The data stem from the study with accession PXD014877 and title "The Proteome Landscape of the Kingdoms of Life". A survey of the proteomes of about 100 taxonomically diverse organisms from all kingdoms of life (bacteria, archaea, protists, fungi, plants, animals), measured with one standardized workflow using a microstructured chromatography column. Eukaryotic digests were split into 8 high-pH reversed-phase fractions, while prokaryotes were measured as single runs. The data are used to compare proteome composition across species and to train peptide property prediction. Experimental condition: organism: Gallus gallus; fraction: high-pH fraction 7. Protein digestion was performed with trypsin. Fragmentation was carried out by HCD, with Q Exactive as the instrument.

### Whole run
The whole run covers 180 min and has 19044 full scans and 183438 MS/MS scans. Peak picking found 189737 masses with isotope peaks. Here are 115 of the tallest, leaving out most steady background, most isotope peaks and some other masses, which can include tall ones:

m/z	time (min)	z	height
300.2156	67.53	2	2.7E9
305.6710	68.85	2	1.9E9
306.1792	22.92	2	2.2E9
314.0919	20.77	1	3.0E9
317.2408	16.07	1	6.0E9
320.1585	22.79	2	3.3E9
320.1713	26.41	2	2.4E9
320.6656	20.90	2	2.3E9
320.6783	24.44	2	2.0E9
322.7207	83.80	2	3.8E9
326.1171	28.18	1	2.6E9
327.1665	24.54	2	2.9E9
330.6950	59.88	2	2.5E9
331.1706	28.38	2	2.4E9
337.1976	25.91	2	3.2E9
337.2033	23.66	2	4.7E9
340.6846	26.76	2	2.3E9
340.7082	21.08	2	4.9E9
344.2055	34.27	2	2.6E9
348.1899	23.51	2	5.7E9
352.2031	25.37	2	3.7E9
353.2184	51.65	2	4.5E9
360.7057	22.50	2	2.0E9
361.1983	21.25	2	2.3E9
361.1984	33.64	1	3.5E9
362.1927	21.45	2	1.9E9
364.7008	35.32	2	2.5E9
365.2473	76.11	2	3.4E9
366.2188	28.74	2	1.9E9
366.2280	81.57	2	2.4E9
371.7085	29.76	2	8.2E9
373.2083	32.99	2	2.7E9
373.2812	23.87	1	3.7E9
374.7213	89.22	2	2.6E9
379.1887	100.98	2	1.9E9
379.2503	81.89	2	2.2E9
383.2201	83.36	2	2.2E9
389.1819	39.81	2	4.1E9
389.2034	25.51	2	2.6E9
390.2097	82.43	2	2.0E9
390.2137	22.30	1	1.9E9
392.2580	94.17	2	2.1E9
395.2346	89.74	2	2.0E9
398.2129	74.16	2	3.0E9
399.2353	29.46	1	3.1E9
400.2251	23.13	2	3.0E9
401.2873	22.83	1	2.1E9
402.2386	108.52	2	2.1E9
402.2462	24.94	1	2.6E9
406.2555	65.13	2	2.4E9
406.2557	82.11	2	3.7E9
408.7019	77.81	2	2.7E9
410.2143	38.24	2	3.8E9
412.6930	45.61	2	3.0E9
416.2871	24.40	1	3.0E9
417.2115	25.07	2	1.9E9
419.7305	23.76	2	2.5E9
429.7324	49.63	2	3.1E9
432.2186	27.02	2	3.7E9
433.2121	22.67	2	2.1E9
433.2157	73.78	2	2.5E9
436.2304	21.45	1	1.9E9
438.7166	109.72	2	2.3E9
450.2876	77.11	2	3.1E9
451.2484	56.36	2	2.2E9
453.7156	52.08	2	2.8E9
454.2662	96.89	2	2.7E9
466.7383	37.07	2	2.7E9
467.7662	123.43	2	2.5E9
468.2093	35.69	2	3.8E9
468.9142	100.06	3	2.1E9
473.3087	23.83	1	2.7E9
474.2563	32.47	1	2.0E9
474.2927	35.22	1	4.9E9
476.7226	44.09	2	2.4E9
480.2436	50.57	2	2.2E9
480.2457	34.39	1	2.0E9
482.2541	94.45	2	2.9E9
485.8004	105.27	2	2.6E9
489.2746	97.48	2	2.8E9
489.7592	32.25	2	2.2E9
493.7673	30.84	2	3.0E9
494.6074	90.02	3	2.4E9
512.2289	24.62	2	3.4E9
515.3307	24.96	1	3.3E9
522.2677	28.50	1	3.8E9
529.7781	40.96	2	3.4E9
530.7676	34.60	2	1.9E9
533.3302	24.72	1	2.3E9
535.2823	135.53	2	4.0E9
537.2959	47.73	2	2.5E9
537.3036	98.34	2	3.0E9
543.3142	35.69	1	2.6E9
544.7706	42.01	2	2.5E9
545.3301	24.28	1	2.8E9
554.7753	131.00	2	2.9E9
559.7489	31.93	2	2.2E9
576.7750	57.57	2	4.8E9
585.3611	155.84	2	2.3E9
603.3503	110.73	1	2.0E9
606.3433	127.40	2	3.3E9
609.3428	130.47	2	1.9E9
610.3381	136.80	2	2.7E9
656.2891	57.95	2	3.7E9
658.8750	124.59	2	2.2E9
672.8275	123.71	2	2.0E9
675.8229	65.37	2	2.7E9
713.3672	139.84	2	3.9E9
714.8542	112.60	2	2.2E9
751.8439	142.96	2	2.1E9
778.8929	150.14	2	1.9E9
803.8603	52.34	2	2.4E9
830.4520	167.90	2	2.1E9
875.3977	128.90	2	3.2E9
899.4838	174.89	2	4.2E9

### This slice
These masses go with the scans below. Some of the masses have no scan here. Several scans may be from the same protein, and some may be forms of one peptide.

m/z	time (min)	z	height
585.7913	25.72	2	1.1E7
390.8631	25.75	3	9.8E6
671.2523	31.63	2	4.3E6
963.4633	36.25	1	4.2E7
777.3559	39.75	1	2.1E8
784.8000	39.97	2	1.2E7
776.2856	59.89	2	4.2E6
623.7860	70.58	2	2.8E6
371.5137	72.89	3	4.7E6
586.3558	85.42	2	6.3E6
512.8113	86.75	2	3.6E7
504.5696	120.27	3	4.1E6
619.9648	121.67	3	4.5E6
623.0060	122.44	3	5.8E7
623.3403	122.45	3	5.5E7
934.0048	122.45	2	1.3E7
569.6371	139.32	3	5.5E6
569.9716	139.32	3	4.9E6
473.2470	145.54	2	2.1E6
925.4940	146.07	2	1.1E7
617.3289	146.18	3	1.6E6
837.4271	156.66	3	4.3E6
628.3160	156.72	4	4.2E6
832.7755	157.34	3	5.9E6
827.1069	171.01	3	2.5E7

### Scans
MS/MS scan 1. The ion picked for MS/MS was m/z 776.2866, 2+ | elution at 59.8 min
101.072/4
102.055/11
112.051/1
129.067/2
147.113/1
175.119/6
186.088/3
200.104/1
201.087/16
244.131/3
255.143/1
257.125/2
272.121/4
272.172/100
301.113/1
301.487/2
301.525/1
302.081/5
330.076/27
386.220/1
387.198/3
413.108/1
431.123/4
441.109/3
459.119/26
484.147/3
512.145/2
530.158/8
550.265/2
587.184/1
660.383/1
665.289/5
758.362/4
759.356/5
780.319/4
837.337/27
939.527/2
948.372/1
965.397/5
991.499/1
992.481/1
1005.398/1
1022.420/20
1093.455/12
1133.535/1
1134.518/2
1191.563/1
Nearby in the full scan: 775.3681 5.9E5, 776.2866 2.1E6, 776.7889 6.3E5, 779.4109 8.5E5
Peptide call: C[+39.9949]DAEAGQGDDYDPR
P(correct): 70%
From: E3 ubiquitin-protein ligase MYCBP2 (MYCBP2, A0A8V0X3S6), if the peptide is right
Marked peaks:
272.172  y2
837.337  y7
330.076  b3
459.119  b4
1022.420  y9
201.087  internal-AE
1093.455  y10
102.055  Imm-E
530.158  b5
175.119  y1
665.289  y5
302.081  a3
965.397  y8
431.123  a4
101.072  Imm-Q
780.319  y6
186.088  internal-GQ
387.198  y3
441.109  b4-H2O
257.125  internal-AGQ
512.145  b5-H2O
550.265  y4
129.067  internal-AG
948.372  y8-NH3
255.143  y2-NH3
301.113  internal-QGD
1005.398  y9-NH3

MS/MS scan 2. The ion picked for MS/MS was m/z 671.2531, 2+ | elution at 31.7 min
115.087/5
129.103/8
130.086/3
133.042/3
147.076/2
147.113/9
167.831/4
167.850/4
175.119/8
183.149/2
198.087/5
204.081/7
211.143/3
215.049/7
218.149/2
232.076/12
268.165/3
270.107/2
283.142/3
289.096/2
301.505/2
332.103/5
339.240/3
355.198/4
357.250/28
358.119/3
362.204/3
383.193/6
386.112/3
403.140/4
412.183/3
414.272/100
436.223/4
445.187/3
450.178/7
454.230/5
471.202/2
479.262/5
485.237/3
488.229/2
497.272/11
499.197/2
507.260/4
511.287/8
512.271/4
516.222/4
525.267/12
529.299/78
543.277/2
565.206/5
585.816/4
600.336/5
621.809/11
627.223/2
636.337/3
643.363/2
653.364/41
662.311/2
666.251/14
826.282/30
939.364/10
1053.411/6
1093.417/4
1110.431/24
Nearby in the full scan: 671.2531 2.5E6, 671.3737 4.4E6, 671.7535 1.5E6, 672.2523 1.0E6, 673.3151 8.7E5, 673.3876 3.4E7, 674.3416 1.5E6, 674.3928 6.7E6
Peptide call: AC[+57.0215]GNLC[+57.0215]TDC[+57.0215]DR
P(correct): 99%
From: E3 ubiquitin-protein ligase MYCBP2 (MYCBP2, A0A8V0X3S6)
Marked peaks:
826.282  y6
1110.431  y9
666.251  y5
232.076  b2
939.364  y7
175.119  y1
204.081  a2
450.178  y3
1053.411  y8
332.103  internal-C[+57.0215]GN
565.206  y4
516.222  b5
403.140  b4
386.112  b4-NH3
133.042  Imm-C(cam)
445.187  internal-C[+57.0215]GNL
627.223  y10-NH3(2+)
499.197  b5-NH3
488.229  a5
289.096  b3

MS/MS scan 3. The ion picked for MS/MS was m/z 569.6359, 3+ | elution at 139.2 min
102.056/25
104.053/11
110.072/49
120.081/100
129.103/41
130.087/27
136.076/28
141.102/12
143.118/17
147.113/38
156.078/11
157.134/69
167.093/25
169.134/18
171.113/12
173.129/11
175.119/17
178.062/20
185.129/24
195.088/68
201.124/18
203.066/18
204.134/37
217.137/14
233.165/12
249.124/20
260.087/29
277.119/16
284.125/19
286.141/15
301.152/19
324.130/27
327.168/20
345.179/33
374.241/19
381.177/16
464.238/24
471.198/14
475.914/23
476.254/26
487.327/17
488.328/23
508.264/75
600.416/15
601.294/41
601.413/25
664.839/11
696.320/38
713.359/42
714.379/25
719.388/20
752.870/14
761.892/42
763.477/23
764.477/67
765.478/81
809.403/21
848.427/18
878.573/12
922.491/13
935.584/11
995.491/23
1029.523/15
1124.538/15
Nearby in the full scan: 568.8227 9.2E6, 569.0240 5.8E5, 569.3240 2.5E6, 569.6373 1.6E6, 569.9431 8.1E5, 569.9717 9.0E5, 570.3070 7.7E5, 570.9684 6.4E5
Peptide call: ALPPADISDIIHSTEK
P(correct): 99%
From: E3 ubiquitin-protein ligase MYCBP2 (MYCBP2, A0A8V0X3S6)
Marked peaks:
508.264  y14(3+)
157.134  a2
110.072  Imm-H
761.892  y14(2+)
713.359  y13(2+)
129.103  y1-H2O
601.294  y5
147.113  y1
130.087  y1-NH3
714.379  y6
102.056  Imm-E
185.129  b2
464.238  y4
475.914  y13(3+)
284.125  internal-PAD
301.152  y5(2+)
381.177  internal-PPAD
1029.523  y9
664.839  y12(2+)
Probable second peptide in the scan: SDGIYIINLK, 2+, precursor 568.32. Ions: b2 203.066, b3 260.087, y3 374.241, y4 487.327, y6 763.477

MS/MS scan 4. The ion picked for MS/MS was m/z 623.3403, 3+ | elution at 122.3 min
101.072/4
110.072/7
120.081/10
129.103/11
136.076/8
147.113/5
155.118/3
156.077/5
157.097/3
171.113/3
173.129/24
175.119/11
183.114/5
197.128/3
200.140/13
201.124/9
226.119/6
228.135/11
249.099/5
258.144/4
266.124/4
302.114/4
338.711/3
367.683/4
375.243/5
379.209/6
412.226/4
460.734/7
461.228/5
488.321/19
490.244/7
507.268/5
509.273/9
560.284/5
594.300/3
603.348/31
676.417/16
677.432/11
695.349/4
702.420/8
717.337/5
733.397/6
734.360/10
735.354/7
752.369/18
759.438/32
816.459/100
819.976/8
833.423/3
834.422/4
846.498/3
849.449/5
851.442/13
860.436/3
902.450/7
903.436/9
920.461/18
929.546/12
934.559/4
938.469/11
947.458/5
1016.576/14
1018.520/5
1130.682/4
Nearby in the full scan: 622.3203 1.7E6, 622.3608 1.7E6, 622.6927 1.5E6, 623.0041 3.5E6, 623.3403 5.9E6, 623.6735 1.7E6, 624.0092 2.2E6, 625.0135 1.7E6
Peptide call: QHLQSTGVSLGGVDLTVR picked at isotope +1
P(correct): 99%
From: Cullin 3 (CUL3, A0A8V1AA49)
Marked peaks:
816.459  y8
759.438  y7
603.348  y5
173.129  internal-SL-CO
488.321  y4
752.369  b7
920.461  b9-H2O
1016.576  y10
851.442  b8
929.546  y9
129.103  internal-GV-CO
228.135  internal-LGG
938.469  b9
175.119  y1
734.360  b7-H2O
201.124  internal-SL
702.420  y6
460.734  b9-H2O(2+)
490.244  b4-NH3
110.072  Imm-H
379.209  b3
461.228  b9-NH3(2+)
249.099  b2-NH3
183.114  internal-SL-H2O
507.268  b4
266.124  b2
695.349  b6
367.683  b7-H2O(2+)
101.072  a1
834.422  b8-H2O+i
258.144  internal-TGV
171.113  internal-LG
594.300  b5
833.423  b8-H2O
157.097  internal-GV

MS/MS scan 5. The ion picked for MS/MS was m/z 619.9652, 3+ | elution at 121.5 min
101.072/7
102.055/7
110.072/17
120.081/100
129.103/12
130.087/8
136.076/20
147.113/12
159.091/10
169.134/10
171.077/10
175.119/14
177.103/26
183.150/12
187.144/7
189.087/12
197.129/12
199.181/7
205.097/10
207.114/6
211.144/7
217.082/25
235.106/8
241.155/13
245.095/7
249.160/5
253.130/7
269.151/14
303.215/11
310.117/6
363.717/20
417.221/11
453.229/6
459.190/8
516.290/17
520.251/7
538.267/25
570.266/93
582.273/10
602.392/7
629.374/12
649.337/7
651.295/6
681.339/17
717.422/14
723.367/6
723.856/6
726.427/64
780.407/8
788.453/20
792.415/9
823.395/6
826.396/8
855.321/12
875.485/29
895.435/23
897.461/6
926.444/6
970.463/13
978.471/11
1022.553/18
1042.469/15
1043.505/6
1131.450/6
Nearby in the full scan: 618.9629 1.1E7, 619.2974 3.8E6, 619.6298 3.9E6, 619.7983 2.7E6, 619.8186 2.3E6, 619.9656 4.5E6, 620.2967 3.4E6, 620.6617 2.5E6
Peptide call: GDHPIMM[+15.9949]GFEPLVNQR picked at isotope +1
P(correct): 95%
From: N-alpha-acetyltransferase 35, NatC auxiliary subunit (NAA35, Q5ZHV2)
Marked peaks:
120.081  Imm-F
726.427  y6
363.717  y6(2+)
516.290  y4
110.072  Imm-H
175.119  y1
629.374  y5
417.221  y3
101.072  Imm-Q
520.251  b5
102.055  Imm-E
651.295  b6
310.117  b3

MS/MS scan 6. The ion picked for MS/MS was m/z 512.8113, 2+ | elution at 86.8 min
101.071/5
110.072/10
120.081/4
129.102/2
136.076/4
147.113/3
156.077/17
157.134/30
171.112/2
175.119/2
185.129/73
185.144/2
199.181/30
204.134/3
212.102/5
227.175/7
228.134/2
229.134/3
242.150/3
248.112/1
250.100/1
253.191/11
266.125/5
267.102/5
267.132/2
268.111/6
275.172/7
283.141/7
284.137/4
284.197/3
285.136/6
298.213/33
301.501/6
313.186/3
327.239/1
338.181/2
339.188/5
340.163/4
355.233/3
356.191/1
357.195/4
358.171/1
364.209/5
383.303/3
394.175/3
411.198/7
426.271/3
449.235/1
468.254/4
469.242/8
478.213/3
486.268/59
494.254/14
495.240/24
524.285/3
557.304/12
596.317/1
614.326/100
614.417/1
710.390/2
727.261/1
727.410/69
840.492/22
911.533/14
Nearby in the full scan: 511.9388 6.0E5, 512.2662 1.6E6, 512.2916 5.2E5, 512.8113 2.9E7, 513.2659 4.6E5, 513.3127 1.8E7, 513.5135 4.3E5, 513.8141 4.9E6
Peptide call: IAIIGAPNAGK
P(correct): 99%
From: GTPase Era, mitochondrial (ERAL1, A0A8V1AMN7)
Marked peaks:
614.326  y7
185.129  b2
727.410  y8
486.268  y5
298.213  b3
157.134  a2
199.181  internal-II-CO
840.492  y9
911.533  y10
557.304  y6
469.242  y5-NH3
283.141  internal-APN
227.175  internal-II
275.172  y3
212.102  internal-PN
364.209  y8(2+)
340.163  internal-GAPN
355.233  internal-AIIG
147.113  y1
284.197  internal-IIG
204.134  y2
242.150  internal-IGA
710.390  y8-NH3
171.112  internal-IG
129.102  y1-H2O

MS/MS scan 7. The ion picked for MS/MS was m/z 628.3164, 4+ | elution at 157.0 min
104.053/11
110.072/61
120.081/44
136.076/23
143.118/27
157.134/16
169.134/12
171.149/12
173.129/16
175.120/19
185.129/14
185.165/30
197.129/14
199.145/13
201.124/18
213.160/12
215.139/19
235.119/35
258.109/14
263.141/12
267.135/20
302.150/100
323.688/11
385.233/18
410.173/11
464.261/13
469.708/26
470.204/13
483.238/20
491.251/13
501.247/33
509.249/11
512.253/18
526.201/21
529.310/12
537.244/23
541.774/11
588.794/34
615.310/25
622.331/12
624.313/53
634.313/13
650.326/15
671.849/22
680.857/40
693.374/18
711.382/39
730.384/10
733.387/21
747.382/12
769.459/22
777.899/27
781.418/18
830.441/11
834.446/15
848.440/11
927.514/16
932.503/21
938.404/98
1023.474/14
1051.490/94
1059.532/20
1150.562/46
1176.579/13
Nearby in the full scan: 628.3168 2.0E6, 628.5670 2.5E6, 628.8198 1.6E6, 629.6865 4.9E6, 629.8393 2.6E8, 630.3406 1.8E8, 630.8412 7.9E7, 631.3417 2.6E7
Peptide call: VC[+57.0215]EHPLSDIVIAGEAAHPLPHTF
P(correct): 90%
From: E3 ubiquitin-protein ligase MYCBP2 (MYCBP2, A0A8V0X3S6)
Marked peaks:
938.404  b8
1051.490  b9
110.072  Imm-H
624.313  y12(2+)
1150.562  b10
120.081  Imm-F
680.857  y13(2+)
711.382  y6
235.119  internal-HP
588.794  y11(2+)
501.247  y4
185.165  internal-IV-CO
469.708  b8(2+)
615.310  y12-H2O(2+)
671.849  y13-H2O(2+)
267.135  y2
483.238  y4-H2O
201.124  internal-LS
693.374  y6-H2O
157.134  internal-IA-CO
173.129  internal-LS-CO
258.109  internal-AGE
185.129  internal-IA
1176.579  y11
213.160  internal-IV
830.441  y7-H2O
848.440  y7
730.384  y14(2+)

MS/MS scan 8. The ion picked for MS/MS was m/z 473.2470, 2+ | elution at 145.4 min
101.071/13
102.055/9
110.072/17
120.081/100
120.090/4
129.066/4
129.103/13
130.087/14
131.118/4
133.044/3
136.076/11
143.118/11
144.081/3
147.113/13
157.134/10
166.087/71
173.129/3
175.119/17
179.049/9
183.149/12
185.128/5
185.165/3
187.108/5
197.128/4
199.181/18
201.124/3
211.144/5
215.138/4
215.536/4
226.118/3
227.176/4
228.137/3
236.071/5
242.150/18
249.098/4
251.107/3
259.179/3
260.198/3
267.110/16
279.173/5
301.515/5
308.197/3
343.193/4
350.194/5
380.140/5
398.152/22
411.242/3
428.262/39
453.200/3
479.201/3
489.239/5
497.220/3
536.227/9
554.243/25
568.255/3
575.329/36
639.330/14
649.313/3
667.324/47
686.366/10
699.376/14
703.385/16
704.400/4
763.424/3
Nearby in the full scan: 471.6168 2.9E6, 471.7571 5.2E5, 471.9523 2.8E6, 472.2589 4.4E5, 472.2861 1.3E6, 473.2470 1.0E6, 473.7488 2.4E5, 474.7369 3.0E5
Peptide call: EHMVGIIF
P(correct): 99%
From: E3 ubiquitin-protein ligase MYCBP2 (MYCBP2, A0A8V0X3S6) (or a close relative)
Marked peaks:
120.081  Imm-F
166.087  y1
667.324  b6
554.243  b5
398.152  b3
199.181  internal-II-CO
110.072  Imm-H
267.110  b2
639.330  a6
102.055  a1
536.227  b5-H2O
279.173  y2
380.140  b3-H2O
249.098  b2-H2O
227.176  internal-II
497.220  b4
649.313  b6-H2O

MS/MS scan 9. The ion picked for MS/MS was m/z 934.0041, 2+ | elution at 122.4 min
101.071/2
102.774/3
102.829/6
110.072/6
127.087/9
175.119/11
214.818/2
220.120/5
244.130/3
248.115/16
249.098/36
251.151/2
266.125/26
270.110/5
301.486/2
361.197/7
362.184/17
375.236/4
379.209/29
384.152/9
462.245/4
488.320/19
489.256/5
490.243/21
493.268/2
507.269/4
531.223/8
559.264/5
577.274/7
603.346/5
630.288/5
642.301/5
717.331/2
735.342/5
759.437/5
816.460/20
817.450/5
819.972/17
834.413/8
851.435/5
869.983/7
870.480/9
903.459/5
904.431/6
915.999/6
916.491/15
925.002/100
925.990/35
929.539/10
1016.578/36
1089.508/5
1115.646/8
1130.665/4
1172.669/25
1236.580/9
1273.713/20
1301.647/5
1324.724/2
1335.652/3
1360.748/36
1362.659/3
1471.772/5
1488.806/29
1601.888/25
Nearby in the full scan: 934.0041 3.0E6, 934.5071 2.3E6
Peptide call: QHLQSTGVSLGGVDLTVR
P(correct): 99%
From: Cullin 3 (CUL3, A0A8V1AA49)
Marked peaks:
925.002  p-H2O(2+)
1016.578  y10
1360.748  y14
249.098  b2-NH3
1488.806  y15
379.209  b3
266.125  b2
1172.669  y12
1601.888  y16
490.243  b4-NH3
1273.713  y13
816.460  y8
488.320  y4
362.184  b3-NH3
248.115  b2-H2O
175.119  y1
929.539  y9
870.480  y17(2+)+i
1115.646  y11
834.413  b8-NH3
361.197  b3-H2O
869.983  y17(2+)
577.274  b5-NH3
110.072  Imm-H
603.346  y5
489.256  b4-H2O
1471.772  y15-NH3
851.435  b8
759.437  y7
735.342  b7-NH3
507.269  b4
375.236  y3
1362.659  b14-NH3
244.130  internal-GVS
101.071  a1
251.151  internal-HL

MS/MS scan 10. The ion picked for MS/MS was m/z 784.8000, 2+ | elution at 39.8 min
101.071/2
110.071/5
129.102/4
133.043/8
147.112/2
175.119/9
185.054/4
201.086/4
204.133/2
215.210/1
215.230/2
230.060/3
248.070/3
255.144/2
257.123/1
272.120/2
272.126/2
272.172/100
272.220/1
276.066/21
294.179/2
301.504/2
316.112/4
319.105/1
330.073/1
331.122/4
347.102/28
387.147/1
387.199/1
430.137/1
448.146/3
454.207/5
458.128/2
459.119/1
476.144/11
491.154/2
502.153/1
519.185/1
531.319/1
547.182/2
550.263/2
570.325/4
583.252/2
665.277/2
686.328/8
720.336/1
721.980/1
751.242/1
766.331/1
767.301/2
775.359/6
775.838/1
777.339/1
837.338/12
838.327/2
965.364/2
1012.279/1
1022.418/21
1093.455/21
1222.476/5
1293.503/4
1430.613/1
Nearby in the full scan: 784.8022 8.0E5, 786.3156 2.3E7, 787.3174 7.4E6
Peptide call: C[+57.0215]DAEAGQGDDYDPR
P(correct): 99%
From: E3 ubiquitin-protein ligase MYCBP2 (MYCBP2, A0A8V0X3S6)
Marked peaks:
272.172  y2
347.102  b3
276.066  b2
1022.418  y9
1093.455  y10
837.338  y7
476.144  b4
175.119  y1
133.043  a1
201.086  internal-AE
316.112  internal-DAE
248.070  a2
448.146  a4
547.182  b5
101.071  Imm-Q
550.263  y4
272.126  internal-AEA
255.144  y2-NH3
257.123  internal-AGQ
387.199  y3
319.105  a3
519.185  a5

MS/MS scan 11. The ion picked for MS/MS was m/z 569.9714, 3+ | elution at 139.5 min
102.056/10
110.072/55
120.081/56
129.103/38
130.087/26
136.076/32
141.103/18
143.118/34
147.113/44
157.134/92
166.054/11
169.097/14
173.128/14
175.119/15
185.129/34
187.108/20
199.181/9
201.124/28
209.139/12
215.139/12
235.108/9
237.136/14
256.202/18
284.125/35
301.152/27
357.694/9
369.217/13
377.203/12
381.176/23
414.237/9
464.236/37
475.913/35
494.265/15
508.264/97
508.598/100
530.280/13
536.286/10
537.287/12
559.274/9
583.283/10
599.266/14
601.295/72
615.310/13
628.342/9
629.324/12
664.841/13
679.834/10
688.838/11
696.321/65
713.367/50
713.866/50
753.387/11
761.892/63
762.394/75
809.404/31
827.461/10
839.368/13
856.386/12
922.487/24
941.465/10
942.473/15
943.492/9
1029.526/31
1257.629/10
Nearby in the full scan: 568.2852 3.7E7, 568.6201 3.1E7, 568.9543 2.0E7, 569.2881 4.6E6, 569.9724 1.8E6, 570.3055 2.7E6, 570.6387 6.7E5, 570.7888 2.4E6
Peptide call: ALPPADISDIIHSTEK picked at isotope +1
P(correct): 99%
From: E3 ubiquitin-protein ligase MYCBP2 (MYCBP2, A0A8V0X3S6)
Marked peaks:
508.598  y14(3+)+i
508.264  y14(3+)
157.134  a2
762.394  y14(2+)+i
601.295  y5
761.892  y14(2+)
110.072  Imm-H
713.367  y13(2+)
713.866  y13(2+)+i
147.113  y1
129.103  y1-H2O
464.236  y4
284.125  internal-PAD
475.913  y13(3+)
185.129  b2
1029.526  y9
301.152  y5(2+)
130.087  y1-NH3
381.176  internal-PPAD
494.265  internal-PPADI
599.266  internal-PADISD
664.841  y12(2+)
377.203  y3
629.324  y11(2+)
753.387  y14-NH3(2+)
583.283  y5-H2O
827.461  y7
1257.629  y11
102.056  Imm-E
357.694  y6(2+)
414.237  y7(2+)

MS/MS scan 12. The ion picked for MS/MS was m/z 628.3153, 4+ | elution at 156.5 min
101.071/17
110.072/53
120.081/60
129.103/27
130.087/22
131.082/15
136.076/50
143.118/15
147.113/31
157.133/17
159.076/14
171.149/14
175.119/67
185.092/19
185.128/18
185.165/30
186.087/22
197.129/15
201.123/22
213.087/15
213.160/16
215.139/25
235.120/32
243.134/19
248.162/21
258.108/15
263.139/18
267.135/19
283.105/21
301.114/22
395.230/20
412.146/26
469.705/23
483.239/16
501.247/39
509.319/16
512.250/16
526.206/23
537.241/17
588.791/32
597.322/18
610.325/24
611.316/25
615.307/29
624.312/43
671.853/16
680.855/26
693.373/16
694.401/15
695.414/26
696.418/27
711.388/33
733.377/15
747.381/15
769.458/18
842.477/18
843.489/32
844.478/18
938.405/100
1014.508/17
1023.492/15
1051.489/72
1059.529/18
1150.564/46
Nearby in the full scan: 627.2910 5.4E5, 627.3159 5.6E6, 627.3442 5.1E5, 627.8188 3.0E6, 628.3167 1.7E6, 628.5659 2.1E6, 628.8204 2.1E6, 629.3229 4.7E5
The same precursor as scan 7. The peaks in common include scan 7's b9, b10, y2, y4, y6, y11(2+), y12(2+) and y13(2+).
Peptide call: VC[+57.0215]EHPLSDIVIAGEAAHPLPHTF
P(correct): 90%
From: E3 ubiquitin-protein ligase MYCBP2 (MYCBP2, A0A8V0X3S6)
Marked peaks:
938.405  b8
1051.489  b9
120.081  Imm-F
110.072  Imm-H
1150.564  b10
624.312  y12(2+)
501.247  y4
711.388  y6
588.791  y11(2+)
615.307  y12-H2O(2+)
680.855  y13(2+)
469.705  b8(2+)
526.206  b4
267.135  y2
693.373  y6-H2O
483.239  y4-H2O
671.853  y13-H2O(2+)
258.108  internal-AGE
1023.492  a9

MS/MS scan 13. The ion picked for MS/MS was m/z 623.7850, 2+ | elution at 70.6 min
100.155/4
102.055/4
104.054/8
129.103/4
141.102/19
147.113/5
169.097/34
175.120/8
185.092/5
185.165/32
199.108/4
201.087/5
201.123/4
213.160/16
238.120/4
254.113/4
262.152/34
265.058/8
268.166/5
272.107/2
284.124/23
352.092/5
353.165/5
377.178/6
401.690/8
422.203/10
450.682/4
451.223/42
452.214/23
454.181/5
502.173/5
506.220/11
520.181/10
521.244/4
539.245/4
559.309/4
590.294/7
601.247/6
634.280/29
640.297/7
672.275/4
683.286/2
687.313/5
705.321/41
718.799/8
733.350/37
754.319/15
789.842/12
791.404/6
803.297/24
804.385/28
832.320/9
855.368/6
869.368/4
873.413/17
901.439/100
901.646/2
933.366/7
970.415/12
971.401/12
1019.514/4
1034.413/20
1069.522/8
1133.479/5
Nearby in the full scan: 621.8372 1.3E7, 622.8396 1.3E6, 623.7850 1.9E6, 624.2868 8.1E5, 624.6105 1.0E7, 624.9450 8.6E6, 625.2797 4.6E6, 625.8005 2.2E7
Peptide call: IVTTC[+57.0215]AFM[+15.9949]C[+57.0215]K
P(correct): 90%
From: Putative glutamine amidotransferase like class 1 domain containing 3A-like1 (GATD3AL1, A0A8V0X8X3)
Marked peaks:
185.165  a2
1034.413  y8
213.160  b2
970.415  y8-CH4SO
832.320  y6
104.054  Imm-M
933.366  y7
601.247  y4
1133.479  y9
454.181  y3
147.113  y1
869.368  y7-CH4SO
129.103  y1-H2O

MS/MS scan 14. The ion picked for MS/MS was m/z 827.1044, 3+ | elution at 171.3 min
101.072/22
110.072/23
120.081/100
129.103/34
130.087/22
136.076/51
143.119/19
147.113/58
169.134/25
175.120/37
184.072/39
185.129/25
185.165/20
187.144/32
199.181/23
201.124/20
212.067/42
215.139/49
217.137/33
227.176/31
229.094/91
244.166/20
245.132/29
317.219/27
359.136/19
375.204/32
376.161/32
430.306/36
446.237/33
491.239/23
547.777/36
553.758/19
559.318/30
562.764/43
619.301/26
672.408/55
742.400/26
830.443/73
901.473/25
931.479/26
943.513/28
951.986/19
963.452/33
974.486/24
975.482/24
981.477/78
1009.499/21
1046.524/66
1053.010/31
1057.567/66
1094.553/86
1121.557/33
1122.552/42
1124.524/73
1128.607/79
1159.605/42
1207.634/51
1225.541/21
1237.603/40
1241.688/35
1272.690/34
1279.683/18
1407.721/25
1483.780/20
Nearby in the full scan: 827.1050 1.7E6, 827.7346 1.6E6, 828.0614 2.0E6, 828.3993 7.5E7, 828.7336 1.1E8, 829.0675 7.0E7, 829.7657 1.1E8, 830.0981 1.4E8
Peptide call: GVITHEDTQLIILDTPGLTSPMK
P(correct): 90%
From: GTPase Era, mitochondrial (ERAL1, A0A8V1AMN7)
Marked peaks:
1094.553  b10
981.477  b9
830.443  y8
1046.524  y10
147.113  y1
1207.634  b11
1159.605  y11
547.777  b10(2+)
1272.690  y12
129.103  a2
963.452  b9-H2O
375.204  y3
931.479  y9
491.239  b9(2+)
110.072  Imm-H
101.072  Imm-Q
130.087  y1-NH3

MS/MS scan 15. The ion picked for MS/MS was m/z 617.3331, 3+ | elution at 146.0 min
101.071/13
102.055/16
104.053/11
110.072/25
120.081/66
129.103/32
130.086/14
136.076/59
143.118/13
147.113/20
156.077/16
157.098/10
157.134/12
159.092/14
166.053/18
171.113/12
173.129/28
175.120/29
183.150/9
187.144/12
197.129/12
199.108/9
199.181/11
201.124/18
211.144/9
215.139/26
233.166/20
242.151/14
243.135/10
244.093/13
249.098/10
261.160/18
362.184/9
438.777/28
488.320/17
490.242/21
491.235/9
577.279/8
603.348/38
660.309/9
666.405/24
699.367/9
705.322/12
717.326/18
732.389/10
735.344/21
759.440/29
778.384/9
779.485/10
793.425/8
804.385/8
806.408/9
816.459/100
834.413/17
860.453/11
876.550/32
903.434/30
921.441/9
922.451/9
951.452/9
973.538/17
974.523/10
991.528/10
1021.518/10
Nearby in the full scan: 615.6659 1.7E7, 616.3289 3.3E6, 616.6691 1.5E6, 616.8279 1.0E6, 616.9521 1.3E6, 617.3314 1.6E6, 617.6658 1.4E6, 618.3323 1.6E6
Compared with scan 9, this peptide measures about 17.02 Da lighter. The peaks in common include scan 9's y1, y4, y5, y7 and y8. Shifted by that mass: scan 9's b3 to 362.184, b4 to 490.242, b8 to 834.413.
Peptide call: [-17.0265]-QHLQSTGVSLGGVDLTVR
P(correct): 99%
From: Cullin 3 (CUL3, A0A8V1AA49)
Marked peaks:
816.459  y8
603.348  y5
903.434  b9-H2O
759.440  y7
175.120  y1
110.072  Imm-H
735.344  b7
490.242  b4
834.413  b8
488.320  y4
101.071  Imm-Q
249.098  b2
922.451  b9+i
362.184  b3
660.309  b6-H2O
921.441  b9
577.279  b5

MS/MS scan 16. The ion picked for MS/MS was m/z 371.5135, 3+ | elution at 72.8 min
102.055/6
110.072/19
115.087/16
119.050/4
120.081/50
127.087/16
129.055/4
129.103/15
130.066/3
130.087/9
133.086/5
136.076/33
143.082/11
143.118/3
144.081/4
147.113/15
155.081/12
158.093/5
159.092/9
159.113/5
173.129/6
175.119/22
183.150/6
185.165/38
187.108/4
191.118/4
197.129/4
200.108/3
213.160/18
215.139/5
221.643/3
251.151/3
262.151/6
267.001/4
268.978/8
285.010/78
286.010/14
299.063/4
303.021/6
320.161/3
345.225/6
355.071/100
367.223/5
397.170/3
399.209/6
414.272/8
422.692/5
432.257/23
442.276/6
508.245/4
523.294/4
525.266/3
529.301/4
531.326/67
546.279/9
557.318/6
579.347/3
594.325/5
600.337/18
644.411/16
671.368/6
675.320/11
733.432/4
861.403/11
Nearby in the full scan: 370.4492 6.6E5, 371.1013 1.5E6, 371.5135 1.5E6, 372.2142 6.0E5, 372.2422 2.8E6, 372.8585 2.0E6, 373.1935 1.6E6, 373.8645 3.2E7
Peptide call: PGPWEFHSR
P(correct): 98%
From: GTPase Era, mitochondrial (ERAL1, A0A8V1AMN7)
Marked peaks:
120.081  Imm-F
175.119  y1
110.072  Imm-H
127.087  a2
155.081  b2
675.320  y5
861.403  y6
159.092  Imm-W
546.279  y4
399.209  y3
102.055  Imm-E
262.151  y2
422.692  y6-NH3(2+)
158.093  y1-NH3
508.245  y8(2+)
200.108  y3(2+)

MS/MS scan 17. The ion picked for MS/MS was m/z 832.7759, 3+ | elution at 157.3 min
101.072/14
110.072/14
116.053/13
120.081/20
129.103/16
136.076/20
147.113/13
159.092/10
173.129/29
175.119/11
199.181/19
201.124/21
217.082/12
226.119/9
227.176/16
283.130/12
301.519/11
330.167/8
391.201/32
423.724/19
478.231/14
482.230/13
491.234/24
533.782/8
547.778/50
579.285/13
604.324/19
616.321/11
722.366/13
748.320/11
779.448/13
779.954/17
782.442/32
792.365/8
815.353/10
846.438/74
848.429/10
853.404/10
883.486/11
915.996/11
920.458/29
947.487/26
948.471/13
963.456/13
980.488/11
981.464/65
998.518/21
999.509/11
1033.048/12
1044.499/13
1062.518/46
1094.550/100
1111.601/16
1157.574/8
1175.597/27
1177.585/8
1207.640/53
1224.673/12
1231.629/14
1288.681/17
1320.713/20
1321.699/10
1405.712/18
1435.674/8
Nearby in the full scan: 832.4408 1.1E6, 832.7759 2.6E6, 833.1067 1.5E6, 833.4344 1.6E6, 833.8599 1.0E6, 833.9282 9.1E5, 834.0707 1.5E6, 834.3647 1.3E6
Peptide call: GVITHEDTQLIILDTPGLTSPM[+15.9949]K picked at isotope +1
P(correct): 99%
From: GTPase Era, mitochondrial (ERAL1, A0A8V1AMN7)
Marked peaks:
1094.550  b10
846.438  y8
981.464  b9
1207.640  b11
547.778  b10(2+)
1062.518  y10
391.201  y3
782.442  y8-CH4SO
1175.597  y11
947.487  y9
491.234  b9(2+)
998.518  y10-CH4SO
1320.713  b12
199.181  internal-LI-CO
604.324  b11(2+)
423.724  y8(2+)
1288.681  y12
129.103  a2
1111.601  y11-CH4SO
227.176  internal-LI
478.231  y4
101.072  Imm-Q
110.072  Imm-H
963.456  b9-H2O
482.230  b9-H2O(2+)
147.113  y1
1044.499  y10-H2O
579.285  y5
217.082  internal-DT
883.486  y9-CH4SO
853.404  b8
330.167  internal-LDT

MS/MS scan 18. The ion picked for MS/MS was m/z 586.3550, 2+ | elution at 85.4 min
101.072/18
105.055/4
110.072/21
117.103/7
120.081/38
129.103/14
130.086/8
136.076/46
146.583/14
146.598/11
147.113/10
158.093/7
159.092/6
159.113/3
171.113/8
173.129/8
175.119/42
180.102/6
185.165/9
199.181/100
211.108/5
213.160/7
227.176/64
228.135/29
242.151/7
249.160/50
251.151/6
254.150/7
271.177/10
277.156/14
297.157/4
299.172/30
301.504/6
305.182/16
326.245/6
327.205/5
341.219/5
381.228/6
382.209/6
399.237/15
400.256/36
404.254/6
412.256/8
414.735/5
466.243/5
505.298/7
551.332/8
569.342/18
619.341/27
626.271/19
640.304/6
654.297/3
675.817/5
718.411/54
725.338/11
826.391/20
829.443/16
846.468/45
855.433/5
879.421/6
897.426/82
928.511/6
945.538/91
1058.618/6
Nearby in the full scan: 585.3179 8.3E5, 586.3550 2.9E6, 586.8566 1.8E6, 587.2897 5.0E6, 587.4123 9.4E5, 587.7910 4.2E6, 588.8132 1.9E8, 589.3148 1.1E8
Peptide call: IIVQVNTVSAK
P(correct): 99%
From: Chromosome 10 open reading frame 88 (C10orf88, A0A8V0X9X0)
Marked peaks:
199.181  a2
945.538  y9
227.176  b2
718.411  y7
846.468  y8
619.341  y6
101.072  Imm-Q
829.443  y8-NH3
305.182  y3
129.103  y1-H2O
147.113  y1
130.086  y1-NH3
505.298  y5
1058.618  y10
326.245  b3
404.254  y4
928.511  y9-NH3
341.219  internal-IVQ
327.205  internal-VQV
414.735  y8-H2O(2+)

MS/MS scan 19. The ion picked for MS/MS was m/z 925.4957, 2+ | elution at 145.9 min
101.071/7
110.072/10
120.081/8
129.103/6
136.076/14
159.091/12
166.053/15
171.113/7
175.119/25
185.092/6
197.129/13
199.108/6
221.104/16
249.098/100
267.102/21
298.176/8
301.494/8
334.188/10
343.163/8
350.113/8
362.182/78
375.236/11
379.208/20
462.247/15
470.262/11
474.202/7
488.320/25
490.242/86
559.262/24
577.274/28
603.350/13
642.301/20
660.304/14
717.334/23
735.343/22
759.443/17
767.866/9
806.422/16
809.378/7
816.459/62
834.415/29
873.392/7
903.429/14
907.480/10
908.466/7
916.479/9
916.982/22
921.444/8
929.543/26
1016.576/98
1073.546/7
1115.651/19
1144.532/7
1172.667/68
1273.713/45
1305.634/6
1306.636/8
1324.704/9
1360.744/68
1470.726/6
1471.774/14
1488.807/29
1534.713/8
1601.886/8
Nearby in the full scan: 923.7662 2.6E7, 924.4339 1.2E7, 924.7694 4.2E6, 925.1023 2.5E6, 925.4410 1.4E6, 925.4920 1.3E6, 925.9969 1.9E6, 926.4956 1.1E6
The same neutral mass as scan 15, at another charge and at about the same time. Shared peaks include that scan's b7, b8, b9, y1, y4, y5, y7 and y8.
Peptide call: [-17.0265]-QHLQSTGVSLGGVDLTVR
P(correct): 99%
From: Cullin 3 (CUL3, A0A8V1AA49)
Marked peaks:
249.098  b2
1016.576  y10
490.242  b4
362.182  b3
1172.667  y12
1360.744  y14
816.459  y8
1273.713  y13
834.415  b8
1488.807  y15
577.274  b5
929.543  y9
175.119  y1
488.320  y4
559.262  b5-H2O
717.334  b7-H2O
735.343  b7
916.982  p-NH3(2+)
379.208  internal-HLQ
1115.651  y11
759.443  y7
806.422  a8
221.104  a2
462.247  a4
903.429  b9-H2O
1471.774  y15-NH3
603.350  y5
375.236  y3
110.072  Imm-H
334.188  a3
1601.886  y16
921.444  b9
1073.546  b11-H2O
171.113  internal-LG
101.071  Imm-Q

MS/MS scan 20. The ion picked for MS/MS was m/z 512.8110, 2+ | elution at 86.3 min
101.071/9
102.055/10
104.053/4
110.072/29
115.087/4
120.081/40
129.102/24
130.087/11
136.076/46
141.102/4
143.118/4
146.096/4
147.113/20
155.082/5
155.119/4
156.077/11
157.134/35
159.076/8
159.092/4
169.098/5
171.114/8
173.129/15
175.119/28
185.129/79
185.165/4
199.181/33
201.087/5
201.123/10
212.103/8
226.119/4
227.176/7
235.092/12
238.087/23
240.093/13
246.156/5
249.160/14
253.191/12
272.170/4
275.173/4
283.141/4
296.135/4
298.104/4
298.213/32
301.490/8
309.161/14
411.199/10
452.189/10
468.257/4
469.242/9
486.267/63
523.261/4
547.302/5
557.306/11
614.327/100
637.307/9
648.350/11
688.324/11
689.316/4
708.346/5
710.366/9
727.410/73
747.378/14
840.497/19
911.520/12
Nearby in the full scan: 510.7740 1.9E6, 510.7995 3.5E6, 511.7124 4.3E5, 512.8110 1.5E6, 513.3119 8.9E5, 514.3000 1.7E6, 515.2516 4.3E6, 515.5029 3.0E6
Same precursor as scan 6. Recurring here: that scan's b3, y1, y3, y5, y6, y7, y8 and y9.
Peptide call: IAIIGAPNAGK
P(correct): 99%
From: GTPase Era, mitochondrial (ERAL1, A0A8V1AMN7)
Marked peaks:
614.327  y7
185.129  b2
727.410  y8
486.267  y5
157.134  a2
199.181  internal-II-CO
298.213  b3
129.102  y1-H2O
147.113  y1
840.497  y9
557.306  y6
130.087  y1-NH3
469.242  y5-NH3
212.103  internal-PN
171.114  internal-IG
227.176  internal-II
169.098  internal-AP
283.141  internal-APN
275.173  y3
141.102  internal-AP-CO
143.118  internal-IG-CO
226.119  internal-GAP

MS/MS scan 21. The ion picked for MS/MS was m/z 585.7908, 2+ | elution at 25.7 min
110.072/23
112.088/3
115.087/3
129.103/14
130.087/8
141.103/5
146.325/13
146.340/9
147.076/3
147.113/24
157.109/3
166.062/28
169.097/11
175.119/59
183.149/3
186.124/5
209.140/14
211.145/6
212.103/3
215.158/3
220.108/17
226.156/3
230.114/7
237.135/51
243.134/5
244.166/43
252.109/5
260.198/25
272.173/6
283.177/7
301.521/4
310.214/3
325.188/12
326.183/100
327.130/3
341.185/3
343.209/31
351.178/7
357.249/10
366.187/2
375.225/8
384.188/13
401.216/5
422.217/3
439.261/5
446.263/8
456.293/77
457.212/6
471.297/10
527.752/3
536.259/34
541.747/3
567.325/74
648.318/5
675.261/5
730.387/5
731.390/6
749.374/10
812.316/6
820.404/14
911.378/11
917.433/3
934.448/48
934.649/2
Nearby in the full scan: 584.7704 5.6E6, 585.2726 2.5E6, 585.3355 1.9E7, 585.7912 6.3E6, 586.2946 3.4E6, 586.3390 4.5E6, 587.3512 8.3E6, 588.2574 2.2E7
Peptide call: VHNATSDADLK
P(correct): 99%
From: E3 ubiquitin-protein ligase MYCBP2 (MYCBP2, A0A8V0X3S6)
Marked peaks:
237.135  b2
934.448  y9
536.259  y10(2+)
260.198  y2
147.113  y1
110.072  Imm-H
129.103  y1-H2O
820.404  y8
209.140  a2
911.378  b9
749.374  y7
130.087  y1-NH3
375.225  y3
446.263  y4
351.178  b3
648.318  y6
422.217  b4
527.752  y10-NH3(2+)
917.433  y9-NH3
366.187  y7-H2O(2+)

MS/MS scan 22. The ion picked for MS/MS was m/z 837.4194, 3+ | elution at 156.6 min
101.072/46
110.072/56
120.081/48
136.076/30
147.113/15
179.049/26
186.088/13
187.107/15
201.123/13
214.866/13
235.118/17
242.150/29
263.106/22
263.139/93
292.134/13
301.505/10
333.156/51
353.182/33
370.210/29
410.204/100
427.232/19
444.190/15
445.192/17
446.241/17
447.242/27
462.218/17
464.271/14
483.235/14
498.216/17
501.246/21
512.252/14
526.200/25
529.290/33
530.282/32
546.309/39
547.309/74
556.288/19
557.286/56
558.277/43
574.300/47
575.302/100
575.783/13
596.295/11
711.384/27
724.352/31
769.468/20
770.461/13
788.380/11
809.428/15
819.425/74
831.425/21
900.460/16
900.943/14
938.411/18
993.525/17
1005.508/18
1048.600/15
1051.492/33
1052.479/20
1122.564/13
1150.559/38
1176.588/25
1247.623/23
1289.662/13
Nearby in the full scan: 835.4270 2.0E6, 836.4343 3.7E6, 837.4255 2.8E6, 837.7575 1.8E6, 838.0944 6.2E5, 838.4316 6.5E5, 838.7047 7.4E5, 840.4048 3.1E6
The same neutral mass as scan 7, at another charge and at about the same time. Shared peaks include scan 7's b8, b9, b10, y4, y6 and y11.
Peptide call: VC[+57.0215]EHPLSDIVIAGEAAHPLPHTF
P(correct): 90%
From: E3 ubiquitin-protein ligase MYCBP2 (MYCBP2, A0A8V0X3S6)
Marked peaks:
110.072  Imm-H
120.081  Imm-F
1150.559  b10
1051.492  b9
242.150  internal-IAG
711.384  y6
1176.588  y11
1247.623  y12
831.425  p-H2O(3+)
501.246  y4
938.411  b8
1005.508  b19(2+)
483.235  y4-H2O
575.783  b10(2+)
1122.564  b21(2+)

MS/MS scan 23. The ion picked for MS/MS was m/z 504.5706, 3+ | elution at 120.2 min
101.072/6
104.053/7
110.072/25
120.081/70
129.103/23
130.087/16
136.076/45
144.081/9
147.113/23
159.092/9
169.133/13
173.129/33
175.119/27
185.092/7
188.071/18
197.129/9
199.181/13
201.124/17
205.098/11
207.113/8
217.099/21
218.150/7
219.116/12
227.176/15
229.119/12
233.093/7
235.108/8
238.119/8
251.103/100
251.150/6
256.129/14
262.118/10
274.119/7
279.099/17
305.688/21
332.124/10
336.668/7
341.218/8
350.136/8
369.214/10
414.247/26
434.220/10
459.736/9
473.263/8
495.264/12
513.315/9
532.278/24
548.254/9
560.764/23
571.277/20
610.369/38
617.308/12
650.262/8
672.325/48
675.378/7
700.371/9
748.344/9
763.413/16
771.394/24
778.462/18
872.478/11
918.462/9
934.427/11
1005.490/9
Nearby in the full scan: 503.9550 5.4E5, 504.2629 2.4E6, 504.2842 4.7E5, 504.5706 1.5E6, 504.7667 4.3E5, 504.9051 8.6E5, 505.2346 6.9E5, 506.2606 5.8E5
Peptide call: DYIDSFVTHC[+57.0215]VR
P(correct): 99%
From: N-alpha-acetyltransferase 35, NatC auxiliary subunit (NAA35, Q5ZHV2)
Marked peaks:
251.103  a2
120.081  Imm-F
672.325  y5
136.076  Imm-Y
173.129  internal-VT-CO
175.119  y1
110.072  Imm-H
771.394  y6
560.764  y9(2+)
217.099  internal-SF-H2O
571.277  y4
201.124  internal-VT
279.099  b2
617.308  y10(2+)
229.119  internal-ID
332.124  internal-DSF-H2O
434.220  y3
1005.490  y8
918.462  y7
459.736  y7(2+)
235.108  internal-SF
207.113  internal-SF-CO
350.136  internal-DSF
336.668  y5(2+)

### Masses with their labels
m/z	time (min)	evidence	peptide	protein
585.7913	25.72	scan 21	VHNATSDADLK	MYCBP2
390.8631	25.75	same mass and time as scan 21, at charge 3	VHNATSDADLK	MYCBP2
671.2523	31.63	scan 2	AC[+57.0215]GNLC[+57.0215]TDC[+57.0215]DR	MYCBP2
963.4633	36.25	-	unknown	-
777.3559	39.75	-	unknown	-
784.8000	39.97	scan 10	C[+57.0215]DAEAGQGDDYDPR	MYCBP2
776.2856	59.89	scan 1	C[+39.9949]DAEAGQGDDYDPR (uncertain)	MYCBP2, if the peptide is right
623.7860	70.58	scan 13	IVTTC[+57.0215]AFM[+15.9949]C[+57.0215]K	GATD3AL1
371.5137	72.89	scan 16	PGPWEFHSR	ERAL1
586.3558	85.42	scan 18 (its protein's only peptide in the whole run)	IIVQVNTVSAK	C10orf88 (rests on one peptide)
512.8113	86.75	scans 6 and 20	IAIIGAPNAGK	ERAL1
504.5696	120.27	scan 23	DYIDSFVTHC[+57.0215]VR	NAA35
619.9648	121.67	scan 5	GDHPIMM[+15.9949]GFEPLVNQR picked at isotope +1	NAA35
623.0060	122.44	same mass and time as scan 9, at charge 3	QHLQSTGVSLGGVDLTVR	CUL3
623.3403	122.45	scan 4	QHLQSTGVSLGGVDLTVR picked at isotope +1	CUL3
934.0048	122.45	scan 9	QHLQSTGVSLGGVDLTVR	CUL3
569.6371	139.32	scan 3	ALPPADISDIIHSTEK	MYCBP2
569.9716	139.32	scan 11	ALPPADISDIIHSTEK picked at isotope +1	MYCBP2
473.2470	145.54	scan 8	EHMVGIIF	MYCBP2 (or a close relative)
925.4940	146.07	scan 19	[-17.0265]-QHLQSTGVSLGGVDLTVR	CUL3
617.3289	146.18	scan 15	[-17.0265]-QHLQSTGVSLGGVDLTVR	CUL3
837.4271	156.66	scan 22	VC[+57.0215]EHPLSDIVIAGEAAHPLPHTF	MYCBP2
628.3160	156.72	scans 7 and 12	VC[+57.0215]EHPLSDIVIAGEAAHPLPHTF	MYCBP2
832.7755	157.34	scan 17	GVITHEDTQLIILDTPGLTSPM[+15.9949]K picked at isotope +1	ERAL1
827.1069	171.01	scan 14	GVITHEDTQLIILDTPGLTSPMK	ERAL1

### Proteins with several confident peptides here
- Scans 2, 3, 7, 8, 10, 11, 12, 21 and 22: 6 peptides of E3 ubiquitin-protein ligase MYCBP2 (MYCBP2, A0A8V0X3S6). These scans cover residues 3679-3701, 3987-4005, 4130-4145, 4325-4335 and 4606-4619 of its 4726 residues. 1 of the peptides could also come from a close relative. Scan 1 may belong here too.
- Scans 5 and 23: 2 peptides of N-alpha-acetyltransferase 35, NatC auxiliary subunit (NAA35, Q5ZHV2). These scans cover residues 292-307 and 419-430 of its 725 residues.
- Scans 6, 14, 16, 17 and 20: 3 peptides of GTPase Era, mitochondrial (ERAL1, A0A8V1AMN7). These scans cover residues 110-120, 148-170 and 370-378 of its 478 residues.